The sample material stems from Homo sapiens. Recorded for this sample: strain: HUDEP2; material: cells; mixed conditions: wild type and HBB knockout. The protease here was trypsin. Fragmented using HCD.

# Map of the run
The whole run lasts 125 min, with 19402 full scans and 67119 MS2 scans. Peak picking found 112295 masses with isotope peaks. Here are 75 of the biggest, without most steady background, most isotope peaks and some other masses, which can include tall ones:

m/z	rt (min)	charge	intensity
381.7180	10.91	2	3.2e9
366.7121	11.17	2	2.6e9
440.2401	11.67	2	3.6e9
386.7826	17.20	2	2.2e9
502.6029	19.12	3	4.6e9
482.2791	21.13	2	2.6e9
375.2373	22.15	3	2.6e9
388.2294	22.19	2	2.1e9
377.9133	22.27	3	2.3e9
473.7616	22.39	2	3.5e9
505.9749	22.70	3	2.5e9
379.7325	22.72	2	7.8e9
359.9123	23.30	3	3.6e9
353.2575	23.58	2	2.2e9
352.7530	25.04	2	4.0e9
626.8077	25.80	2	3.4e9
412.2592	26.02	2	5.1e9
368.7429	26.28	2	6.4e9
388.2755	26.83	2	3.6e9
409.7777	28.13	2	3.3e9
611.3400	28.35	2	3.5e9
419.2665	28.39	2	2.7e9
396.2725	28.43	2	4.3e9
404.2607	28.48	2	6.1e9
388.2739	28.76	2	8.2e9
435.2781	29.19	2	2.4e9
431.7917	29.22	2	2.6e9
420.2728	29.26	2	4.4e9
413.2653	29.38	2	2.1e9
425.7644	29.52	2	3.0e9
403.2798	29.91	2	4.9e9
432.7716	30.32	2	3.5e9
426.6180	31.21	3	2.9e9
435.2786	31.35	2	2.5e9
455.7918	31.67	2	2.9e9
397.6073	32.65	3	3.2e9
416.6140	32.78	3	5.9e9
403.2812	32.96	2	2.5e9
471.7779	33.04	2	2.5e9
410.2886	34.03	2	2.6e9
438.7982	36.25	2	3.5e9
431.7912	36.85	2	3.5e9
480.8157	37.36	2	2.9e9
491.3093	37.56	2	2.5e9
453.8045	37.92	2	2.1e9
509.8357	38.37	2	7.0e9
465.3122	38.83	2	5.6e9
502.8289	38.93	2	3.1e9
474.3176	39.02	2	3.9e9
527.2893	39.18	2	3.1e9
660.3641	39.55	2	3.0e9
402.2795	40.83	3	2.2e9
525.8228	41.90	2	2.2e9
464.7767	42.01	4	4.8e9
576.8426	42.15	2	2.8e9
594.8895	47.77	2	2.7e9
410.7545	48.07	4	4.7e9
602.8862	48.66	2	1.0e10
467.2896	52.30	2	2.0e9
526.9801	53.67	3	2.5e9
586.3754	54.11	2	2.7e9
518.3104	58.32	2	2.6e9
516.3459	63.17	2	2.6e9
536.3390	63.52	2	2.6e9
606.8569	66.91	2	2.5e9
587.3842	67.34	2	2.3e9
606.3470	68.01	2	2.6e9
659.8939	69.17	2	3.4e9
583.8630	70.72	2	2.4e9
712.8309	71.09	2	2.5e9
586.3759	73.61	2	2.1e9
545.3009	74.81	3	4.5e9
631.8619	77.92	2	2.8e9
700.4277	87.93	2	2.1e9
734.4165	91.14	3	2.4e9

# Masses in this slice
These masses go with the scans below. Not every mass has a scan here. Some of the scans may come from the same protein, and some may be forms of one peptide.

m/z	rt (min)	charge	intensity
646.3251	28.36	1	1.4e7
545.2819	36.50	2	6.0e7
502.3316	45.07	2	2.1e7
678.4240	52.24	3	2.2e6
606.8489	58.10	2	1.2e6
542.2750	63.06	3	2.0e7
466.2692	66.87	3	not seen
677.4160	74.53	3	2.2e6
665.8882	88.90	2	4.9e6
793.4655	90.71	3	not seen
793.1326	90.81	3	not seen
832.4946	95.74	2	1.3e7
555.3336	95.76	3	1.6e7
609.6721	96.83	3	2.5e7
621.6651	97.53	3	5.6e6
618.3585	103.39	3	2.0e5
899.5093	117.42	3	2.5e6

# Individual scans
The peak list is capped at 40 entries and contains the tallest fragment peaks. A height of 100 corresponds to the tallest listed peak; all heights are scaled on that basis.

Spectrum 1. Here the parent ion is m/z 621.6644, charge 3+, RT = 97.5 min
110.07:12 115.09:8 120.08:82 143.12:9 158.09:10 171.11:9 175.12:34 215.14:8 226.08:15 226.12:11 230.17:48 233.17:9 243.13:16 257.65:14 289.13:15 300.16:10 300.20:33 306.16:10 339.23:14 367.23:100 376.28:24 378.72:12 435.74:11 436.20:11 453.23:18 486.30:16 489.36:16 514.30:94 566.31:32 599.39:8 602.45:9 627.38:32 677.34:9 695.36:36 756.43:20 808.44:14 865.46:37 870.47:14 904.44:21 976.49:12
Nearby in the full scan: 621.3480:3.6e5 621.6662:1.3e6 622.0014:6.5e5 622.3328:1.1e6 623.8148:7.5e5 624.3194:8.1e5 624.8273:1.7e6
Best candidate: [+229.1629]-HFIENQGLELFMR (secure)
Marked peaks: {"110.07": "Imm-H", "120.08": "Imm-F", "143.12": "internal GL-CO", "158.09": "y1-NH3", "171.11": "internal GL", "175.12": "y1", "215.14": "internal IE-CO", "230.17": "intact tag", "243.13": "internal IE", "257.65": "b2 2+", "289.13": "y2-NH3", "300.16": "internal GLE", "306.16": "y2", "339.23": "a1", "367.23": "b1", "378.72": "b4 2+", "435.74": "b5 2+", "436.20": "y3-NH3", "453.23": "y3", "486.30": "a2", "514.30": "b2", "566.31": "y4", "599.39": "a3", "627.38": "b3", "677.34": "y5-H2O", "695.36": "y5", "756.43": "b4", "808.44": "y6", "865.46": "y7", "870.47": "b5", "976.49": "y8-NH3"}

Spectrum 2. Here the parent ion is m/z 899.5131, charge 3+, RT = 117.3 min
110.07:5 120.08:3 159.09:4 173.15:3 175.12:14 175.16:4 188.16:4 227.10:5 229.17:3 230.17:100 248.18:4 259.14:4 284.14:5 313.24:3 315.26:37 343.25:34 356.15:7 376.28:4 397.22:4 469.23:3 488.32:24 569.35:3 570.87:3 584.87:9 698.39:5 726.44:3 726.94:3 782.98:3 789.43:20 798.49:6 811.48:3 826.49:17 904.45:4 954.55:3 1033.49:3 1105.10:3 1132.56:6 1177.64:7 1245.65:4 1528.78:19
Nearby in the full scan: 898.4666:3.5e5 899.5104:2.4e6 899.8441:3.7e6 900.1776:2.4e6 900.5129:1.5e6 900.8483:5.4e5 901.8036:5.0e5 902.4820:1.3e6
Best candidate: [+229.1629]-IPEELK[+229.1629]PWLVEDWDLVTR (probable)
Marked peaks: {"159.09": "Imm-W", "175.12": "y1", "227.10": "internal PE", "230.17": "intact tag", "259.14": "y2-NH3", "284.14": "internal PW", "315.26": "a1", "343.25": "b1", "356.15": "internal PEE", "397.22": "internal PWL", "469.23": "internal PEEL", "488.32": "y4", "569.35": "b3", "584.87": "b6 2+", "698.39": "b4", "726.44": "b8 2+", "726.94": "b8 2+ iso1", "782.98": "b9 2+", "789.43": "y6", "811.48": "b5", "826.49": "internal PEELK[+229.1629]", "904.45": "y7", "954.55": "b12 2+", "1033.49": "y8", "1105.10": "b14 2+", "1132.56": "y9", "1177.64": "y17 2+", "1245.65": "y10", "1528.78": "y12"}

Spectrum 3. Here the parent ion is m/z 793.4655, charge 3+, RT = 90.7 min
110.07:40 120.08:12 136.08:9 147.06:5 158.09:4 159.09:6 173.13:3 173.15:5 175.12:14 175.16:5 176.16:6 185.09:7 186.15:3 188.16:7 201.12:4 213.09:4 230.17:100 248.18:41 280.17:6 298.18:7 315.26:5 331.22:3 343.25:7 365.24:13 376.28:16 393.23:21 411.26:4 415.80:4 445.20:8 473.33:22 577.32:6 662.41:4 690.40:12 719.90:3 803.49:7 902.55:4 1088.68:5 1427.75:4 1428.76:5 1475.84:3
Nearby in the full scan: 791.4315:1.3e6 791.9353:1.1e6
Best candidate: [+229.1629]-YPSIIVNC[+71.0371]VEEK[+229.1629]PK[+229.1629] via the M+1 peak (probable)
Marked peaks: {"136.08": "Imm-Y", "230.17": "intact tag", "280.17": "internal PSI-H2O", "298.18": "internal PSI", "365.24": "a1", "376.28": "y1", "393.23": "b1", "411.26": "internal PSII", "415.80": "y3 2+", "473.33": "y2", "577.32": "b3", "662.41": "a4", "690.40": "b4", "803.49": "b5", "902.55": "b6", "1088.68": "y5", "1475.84": "y8"}

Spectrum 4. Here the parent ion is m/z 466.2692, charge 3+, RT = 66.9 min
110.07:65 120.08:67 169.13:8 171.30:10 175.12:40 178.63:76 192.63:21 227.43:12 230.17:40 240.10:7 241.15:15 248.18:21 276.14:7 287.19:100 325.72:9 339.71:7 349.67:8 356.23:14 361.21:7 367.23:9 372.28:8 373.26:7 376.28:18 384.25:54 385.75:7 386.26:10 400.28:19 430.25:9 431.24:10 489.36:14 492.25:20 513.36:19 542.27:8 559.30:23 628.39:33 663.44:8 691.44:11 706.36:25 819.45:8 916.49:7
Best candidate: [+229.1629]-GPPPLFQQQR (secure)
Marked peaks: {"120.08": "Imm-F", "175.12": "y1", "230.17": "intact tag", "276.14": "internal FQ", "287.19": "b1", "384.25": "b2", "431.24": "y3", "542.27": "y4-NH3", "559.30": "y4", "663.44": "a5", "691.44": "b5", "706.36": "y5", "819.45": "y6", "916.49": "y7"}

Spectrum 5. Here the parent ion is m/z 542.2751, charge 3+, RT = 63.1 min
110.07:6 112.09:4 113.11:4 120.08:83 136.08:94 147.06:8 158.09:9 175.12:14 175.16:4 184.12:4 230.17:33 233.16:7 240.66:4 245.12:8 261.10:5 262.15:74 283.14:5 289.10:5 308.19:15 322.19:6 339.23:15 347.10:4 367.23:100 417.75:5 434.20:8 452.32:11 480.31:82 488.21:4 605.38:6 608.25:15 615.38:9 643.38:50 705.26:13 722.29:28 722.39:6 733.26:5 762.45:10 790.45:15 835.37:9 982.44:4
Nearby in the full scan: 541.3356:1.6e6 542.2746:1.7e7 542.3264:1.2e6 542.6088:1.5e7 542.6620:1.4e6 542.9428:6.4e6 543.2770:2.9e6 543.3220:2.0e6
Best candidate: [+229.1629]-HIYFINC[+71.0371]GDSR (probable)
Marked peaks: {"110.07": "Imm-H", "112.09": "Imm-R-NH3", "120.08": "Imm-F", "136.08": "Imm-Y", "158.09": "y1-NH3", "175.12": "y1", "184.12": "b1 2+", "230.17": "intact tag", "240.66": "b2 2+", "245.12": "y2-NH3", "261.10": "internal NC[+71.0371]-CO", "262.15": "y2", "289.10": "internal NC[+71.0371]", "322.19": "b3 2+", "339.23": "a1", "347.10": "internal C[+71.0371]GD", "367.23": "b1", "434.20": "y4", "452.32": "a2", "480.31": "b2", "608.25": "y5", "615.38": "a3", "643.38": "b3", "705.26": "y6-NH3", "722.29": "y6", "762.45": "a4", "790.45": "b4", "835.37": "y7", "982.44": "y8"}

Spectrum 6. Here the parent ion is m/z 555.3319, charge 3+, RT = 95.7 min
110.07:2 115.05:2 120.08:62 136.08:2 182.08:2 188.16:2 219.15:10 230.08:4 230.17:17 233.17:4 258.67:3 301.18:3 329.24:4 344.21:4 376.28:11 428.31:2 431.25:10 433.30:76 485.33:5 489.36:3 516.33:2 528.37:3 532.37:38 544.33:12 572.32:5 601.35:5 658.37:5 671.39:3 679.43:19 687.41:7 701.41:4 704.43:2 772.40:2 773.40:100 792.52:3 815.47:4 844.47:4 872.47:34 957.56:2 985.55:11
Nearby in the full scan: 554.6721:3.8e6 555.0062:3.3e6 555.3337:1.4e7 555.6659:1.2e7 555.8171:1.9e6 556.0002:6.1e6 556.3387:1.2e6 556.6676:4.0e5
Best candidate: [+229.1629]-NSLGGDVLFVGK[+229.1629] (secure)
Marked peaks: {"115.05": "internal GG", "120.08": "Imm-F", "230.08": "internal GGD", "230.17": "intact tag", "344.21": "b1", "376.28": "y1", "431.25": "b2", "433.30": "y2", "516.33": "a3", "532.37": "y3", "544.33": "b3", "601.35": "b4", "658.37": "b5", "679.43": "y4", "773.40": "b6", "792.52": "y5", "844.47": "a7", "872.47": "b7", "957.56": "a8", "985.55": "b8"}

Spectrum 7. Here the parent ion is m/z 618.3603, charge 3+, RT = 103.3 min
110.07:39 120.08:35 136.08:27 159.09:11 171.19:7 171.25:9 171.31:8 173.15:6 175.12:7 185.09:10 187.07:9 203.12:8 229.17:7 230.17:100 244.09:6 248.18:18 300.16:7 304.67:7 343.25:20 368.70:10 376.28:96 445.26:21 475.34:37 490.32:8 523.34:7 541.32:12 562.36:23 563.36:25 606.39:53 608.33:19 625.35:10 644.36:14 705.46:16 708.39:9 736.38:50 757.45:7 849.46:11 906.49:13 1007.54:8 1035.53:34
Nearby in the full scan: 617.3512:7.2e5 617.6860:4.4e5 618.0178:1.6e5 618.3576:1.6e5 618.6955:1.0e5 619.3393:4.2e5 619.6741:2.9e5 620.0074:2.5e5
Best candidate: [+229.1629]-TNYQLGELVMVK[+229.1629] (secure)
Marked peaks: {"136.08": "Imm-Y", "187.07": "internal GE", "230.17": "intact tag", "300.16": "internal LGE", "376.28": "y1", "445.26": "b2", "475.34": "y2", "606.39": "y3", "608.33": "b3", "705.46": "y4", "708.39": "a4", "736.38": "b4", "849.46": "b5", "906.49": "b6", "1007.54": "a7", "1035.53": "b7"}

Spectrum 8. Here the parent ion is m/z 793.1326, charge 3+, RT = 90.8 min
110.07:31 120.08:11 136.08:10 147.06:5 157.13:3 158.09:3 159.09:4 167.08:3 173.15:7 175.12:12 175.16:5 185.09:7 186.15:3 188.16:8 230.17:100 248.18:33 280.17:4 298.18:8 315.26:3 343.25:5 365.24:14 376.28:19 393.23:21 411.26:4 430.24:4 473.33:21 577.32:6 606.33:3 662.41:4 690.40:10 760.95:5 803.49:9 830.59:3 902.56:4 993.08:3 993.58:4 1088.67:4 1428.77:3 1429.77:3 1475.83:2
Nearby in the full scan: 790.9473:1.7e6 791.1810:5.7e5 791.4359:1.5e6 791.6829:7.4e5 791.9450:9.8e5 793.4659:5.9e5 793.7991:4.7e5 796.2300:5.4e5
Best candidate: [+229.1629]-YPSIIVNC[+71.0371]VEEK[+229.1629]PK[+229.1629] (probable)
Marked peaks: {"136.08": "Imm-Y", "230.17": "intact tag", "280.17": "internal PSI-H2O", "298.18": "internal PSI", "365.24": "a1", "376.28": "y1", "393.23": "b1", "411.26": "internal PSII", "473.33": "y2", "577.32": "b3", "662.41": "a4", "690.40": "b4", "803.49": "b5", "830.59": "y3", "902.56": "b6", "993.08": "y13 2+", "993.58": "y13 2+ iso1", "1088.67": "y5", "1475.83": "y8"}

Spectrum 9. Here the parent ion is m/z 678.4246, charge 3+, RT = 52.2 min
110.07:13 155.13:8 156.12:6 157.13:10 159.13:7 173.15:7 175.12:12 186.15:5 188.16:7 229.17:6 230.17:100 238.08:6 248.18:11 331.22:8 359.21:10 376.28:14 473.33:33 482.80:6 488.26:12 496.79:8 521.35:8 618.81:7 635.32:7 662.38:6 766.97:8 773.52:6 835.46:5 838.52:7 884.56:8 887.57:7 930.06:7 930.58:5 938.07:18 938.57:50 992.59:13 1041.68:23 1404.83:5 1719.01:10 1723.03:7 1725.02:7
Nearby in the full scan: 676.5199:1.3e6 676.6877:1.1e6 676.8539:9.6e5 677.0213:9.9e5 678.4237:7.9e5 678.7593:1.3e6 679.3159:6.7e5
Best candidate: [+229.1629]-EEFK[+229.1629]PNK[+229.1629]PK[+229.1629] (secure)
Marked peaks: {"230.17": "intact tag", "331.22": "a1", "359.21": "b1", "376.28": "y1", "473.33": "y2", "488.26": "b2", "496.79": "b4 2+", "521.35": "y5 2+", "635.32": "b3", "773.52": "y7 2+", "992.59": "b4", "1041.68": "y5"}

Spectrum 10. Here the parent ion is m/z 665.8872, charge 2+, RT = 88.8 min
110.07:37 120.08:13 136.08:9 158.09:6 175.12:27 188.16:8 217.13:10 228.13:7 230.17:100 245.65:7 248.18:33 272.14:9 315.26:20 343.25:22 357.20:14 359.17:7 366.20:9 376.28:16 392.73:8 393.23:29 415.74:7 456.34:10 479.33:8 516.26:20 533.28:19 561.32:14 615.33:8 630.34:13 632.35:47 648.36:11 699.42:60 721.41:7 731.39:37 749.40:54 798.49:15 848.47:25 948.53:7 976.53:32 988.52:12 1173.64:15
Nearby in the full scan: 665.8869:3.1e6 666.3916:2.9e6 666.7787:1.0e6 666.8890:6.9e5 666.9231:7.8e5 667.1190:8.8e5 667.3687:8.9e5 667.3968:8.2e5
Best candidate: [+229.1629]-ILQDVPFNR (secure)
Marked peaks: {"120.08": "Imm-F", "158.09": "y1-NH3", "175.12": "y1", "230.17": "intact tag", "272.14": "y2-NH3", "315.26": "a1", "343.25": "b1", "359.17": "internal PFN", "456.34": "b2", "516.26": "y4-NH3", "533.28": "y4", "615.33": "y5-NH3", "632.35": "y5", "699.42": "b4", "798.49": "b5", "988.52": "y8"}

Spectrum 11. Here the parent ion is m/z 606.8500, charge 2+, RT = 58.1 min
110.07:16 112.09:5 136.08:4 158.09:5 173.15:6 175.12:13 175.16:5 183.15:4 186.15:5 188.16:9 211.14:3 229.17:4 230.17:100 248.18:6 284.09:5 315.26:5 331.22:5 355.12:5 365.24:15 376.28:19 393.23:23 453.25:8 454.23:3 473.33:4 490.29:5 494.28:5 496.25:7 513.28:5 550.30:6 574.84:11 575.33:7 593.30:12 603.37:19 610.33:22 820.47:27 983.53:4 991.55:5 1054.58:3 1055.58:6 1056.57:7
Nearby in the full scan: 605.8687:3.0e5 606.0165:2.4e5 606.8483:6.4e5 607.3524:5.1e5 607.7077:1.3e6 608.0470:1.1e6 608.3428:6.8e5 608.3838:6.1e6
Best candidate: [+229.1629]-YPLPPPSGR (secure)
Marked peaks: {"112.09": "Imm-R-NH3", "136.08": "Imm-Y", "158.09": "y1-NH3", "175.12": "y1", "230.17": "intact tag", "365.24": "a1", "393.23": "b1", "490.29": "b2", "496.25": "y5-NH3", "513.28": "y5", "593.30": "y6-NH3", "603.37": "b3", "610.33": "y6", "820.47": "y8"}

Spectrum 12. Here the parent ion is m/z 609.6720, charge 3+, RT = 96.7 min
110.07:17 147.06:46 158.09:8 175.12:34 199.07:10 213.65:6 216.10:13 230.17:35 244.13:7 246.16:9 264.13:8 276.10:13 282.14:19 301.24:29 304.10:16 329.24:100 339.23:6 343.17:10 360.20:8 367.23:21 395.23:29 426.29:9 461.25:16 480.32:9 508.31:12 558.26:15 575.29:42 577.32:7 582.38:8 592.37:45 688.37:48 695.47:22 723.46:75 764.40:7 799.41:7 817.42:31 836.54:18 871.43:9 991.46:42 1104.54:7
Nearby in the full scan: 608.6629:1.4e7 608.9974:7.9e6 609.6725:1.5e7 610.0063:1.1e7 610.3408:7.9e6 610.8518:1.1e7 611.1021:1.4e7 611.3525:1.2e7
Best candidate: [+229.1629]-VPPSLLC[+71.0371]EINTNAR (probable)
Marked peaks: {"158.09": "y1-NH3", "175.12": "y1", "216.10": "internal NT", "230.17": "intact tag", "246.16": "y2", "264.13": "internal PPS-H2O", "276.10": "internal C[+71.0371]E-CO", "282.14": "internal PPS", "301.24": "a1", "304.10": "internal C[+71.0371]E", "329.24": "b1", "343.17": "y3-NH3", "360.20": "y3", "395.23": "internal PPSL", "426.29": "b2", "461.25": "y4", "508.31": "internal PPSLL", "558.26": "y5-NH3", "575.29": "y5", "592.37": "b4-H2O", "688.37": "y6", "695.47": "a5", "723.46": "b5", "799.41": "y7-H2O", "817.42": "y7", "836.54": "b6", "991.46": "y8", "1104.54": "y9"}

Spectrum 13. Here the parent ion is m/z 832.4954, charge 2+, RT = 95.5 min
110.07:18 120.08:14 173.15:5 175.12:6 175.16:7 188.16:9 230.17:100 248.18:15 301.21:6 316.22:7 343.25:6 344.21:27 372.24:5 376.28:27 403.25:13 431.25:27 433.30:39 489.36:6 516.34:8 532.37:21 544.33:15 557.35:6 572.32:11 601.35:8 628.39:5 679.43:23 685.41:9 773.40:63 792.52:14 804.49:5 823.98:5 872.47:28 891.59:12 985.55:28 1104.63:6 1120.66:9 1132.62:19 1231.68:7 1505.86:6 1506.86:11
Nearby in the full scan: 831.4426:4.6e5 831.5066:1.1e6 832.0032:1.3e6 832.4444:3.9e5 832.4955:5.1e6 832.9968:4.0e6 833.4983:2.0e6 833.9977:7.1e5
Same neutral mass as scan 6, at another charge and at about the same time. The peaks in common include scan 6's b6, b7, b8, y1, y2, y3, y4 and y5.
Best candidate: [+229.1629]-NSLGGDVLFVGK[+229.1629] (secure)
Marked peaks: {"120.08": "Imm-F", "230.17": "intact tag", "316.22": "a1", "344.21": "b1", "376.28": "y1", "403.25": "a2", "431.25": "b2", "433.30": "y2", "516.34": "a3", "532.37": "y3", "544.33": "b3", "601.35": "b4", "679.43": "y4", "773.40": "b6", "792.52": "y5", "823.98": "p-NH3 2+", "872.47": "b7", "891.59": "y6", "985.55": "b8", "1104.63": "a9", "1120.66": "y9", "1132.62": "b9", "1231.68": "b10"}

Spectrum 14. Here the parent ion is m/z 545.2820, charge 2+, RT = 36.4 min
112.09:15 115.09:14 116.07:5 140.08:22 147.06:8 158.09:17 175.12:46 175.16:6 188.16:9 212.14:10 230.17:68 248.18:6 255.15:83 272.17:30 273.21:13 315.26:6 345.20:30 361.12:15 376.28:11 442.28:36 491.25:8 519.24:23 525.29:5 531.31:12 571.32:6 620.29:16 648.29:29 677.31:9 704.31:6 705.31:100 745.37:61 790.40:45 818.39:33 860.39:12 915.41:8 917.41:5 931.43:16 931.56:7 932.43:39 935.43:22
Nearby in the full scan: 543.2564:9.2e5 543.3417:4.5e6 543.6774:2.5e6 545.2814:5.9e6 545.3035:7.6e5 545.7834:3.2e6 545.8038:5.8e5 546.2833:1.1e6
Best candidate: [+229.1629]-DC[+71.0371]EGLPR (probable)
Marked peaks: {"112.09": "Imm-R-NH3", "158.09": "y1-NH3", "175.12": "y1", "230.17": "intact tag", "255.15": "y2-NH3", "272.17": "y2", "345.20": "b1", "361.12": "internal C[+71.0371]EG", "442.28": "y4", "491.25": "a2", "519.24": "b2", "571.32": "y5", "620.29": "a3", "648.29": "b3", "677.31": "a4", "705.31": "b4", "745.37": "y6", "790.40": "a5", "818.39": "b5"}

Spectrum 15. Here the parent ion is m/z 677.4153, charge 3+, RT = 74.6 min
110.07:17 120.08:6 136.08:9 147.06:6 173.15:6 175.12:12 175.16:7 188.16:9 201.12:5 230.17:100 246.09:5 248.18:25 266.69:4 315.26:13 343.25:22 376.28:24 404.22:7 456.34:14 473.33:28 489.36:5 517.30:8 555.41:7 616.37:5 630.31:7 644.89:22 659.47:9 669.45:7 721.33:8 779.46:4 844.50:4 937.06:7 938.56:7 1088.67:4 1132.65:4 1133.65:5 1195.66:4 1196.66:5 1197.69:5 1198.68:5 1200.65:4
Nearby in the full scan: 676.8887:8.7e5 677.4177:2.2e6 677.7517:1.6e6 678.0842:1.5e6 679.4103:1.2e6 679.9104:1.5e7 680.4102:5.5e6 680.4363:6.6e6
Against scan 8, the neutral mass is about 347.15 Da lighter. The peaks in common include scan 8's y1, y2 and y5. Shifted by that mass: scan 8's b4 to 343.25 (b1 here), b5 to 456.34 (b2 here), b6 to 555.41 (b3 here).
Best candidate: [+229.1629]-IIVNC[+71.0371]VEEK[+229.1629]PK[+229.1629] (probable)
Marked peaks: {"230.17": "intact tag", "315.26": "a1", "343.25": "b1", "376.28": "y1", "456.34": "b2", "473.33": "y2", "555.41": "b3", "669.45": "b4", "779.46": "b9 2+", "844.50": "y10 2+", "1088.67": "y5", "1200.65": "b8"}

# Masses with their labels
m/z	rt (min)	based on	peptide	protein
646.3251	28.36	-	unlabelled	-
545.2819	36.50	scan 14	[+229.1629]-DC[+71.0371]EGLPR	XRN2
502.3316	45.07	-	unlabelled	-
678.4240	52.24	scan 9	[+229.1629]-EEFK[+229.1629]PNK[+229.1629]PK[+229.1629]	XRN2
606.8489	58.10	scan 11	[+229.1629]-YPLPPPSGR	XRN2
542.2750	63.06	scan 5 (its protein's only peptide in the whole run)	[+229.1629]-HIYFINC[+71.0371]GDSR	PPM1B (rests on one peptide)
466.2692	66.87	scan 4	[+229.1629]-GPPPLFQQQR	XRN2
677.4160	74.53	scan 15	[+229.1629]-IIVNC[+71.0371]VEEK[+229.1629]PK[+229.1629]	XRN2
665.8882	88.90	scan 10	[+229.1629]-ILQDVPFNR	ZYG11B
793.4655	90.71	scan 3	[+229.1629]-YPSIIVNC[+71.0371]VEEK[+229.1629]PK[+229.1629] via the M+1 peak	XRN2
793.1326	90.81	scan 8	[+229.1629]-YPSIIVNC[+71.0371]VEEK[+229.1629]PK[+229.1629]	XRN2
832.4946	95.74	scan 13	[+229.1629]-NSLGGDVLFVGK[+229.1629]	XRN2
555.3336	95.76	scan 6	[+229.1629]-NSLGGDVLFVGK[+229.1629]	XRN2
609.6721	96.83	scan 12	[+229.1629]-VPPSLLC[+71.0371]EINTNAR	PAK1IP1
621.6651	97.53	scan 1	[+229.1629]-HFIENQGLELFMR	ZYG11B
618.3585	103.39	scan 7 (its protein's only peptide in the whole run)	[+229.1629]-TNYQLGELVMVK[+229.1629]	RANBP17 (rests on one peptide)
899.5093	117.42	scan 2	[+229.1629]-IPEELK[+229.1629]PWLVEDWDLVTR	MORF4L2

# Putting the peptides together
- Scans 1 and 10: 2 peptides of Protein zyg-11 homolog B (ZYG11B, Q9C0D3). These scans cover residues 437-445 and 534-546 of its 744 residues.
- Scans 3, 4, 6, 8, 9, 11, 13, 14 and 15: 7 peptides of 5'-3' exoribonuclease 2 (XRN2, Q9H0D6). These scans cover residues 14-27, 253-261, 275-281, 677-688, 871-880 and 938-946 of its 950 residues.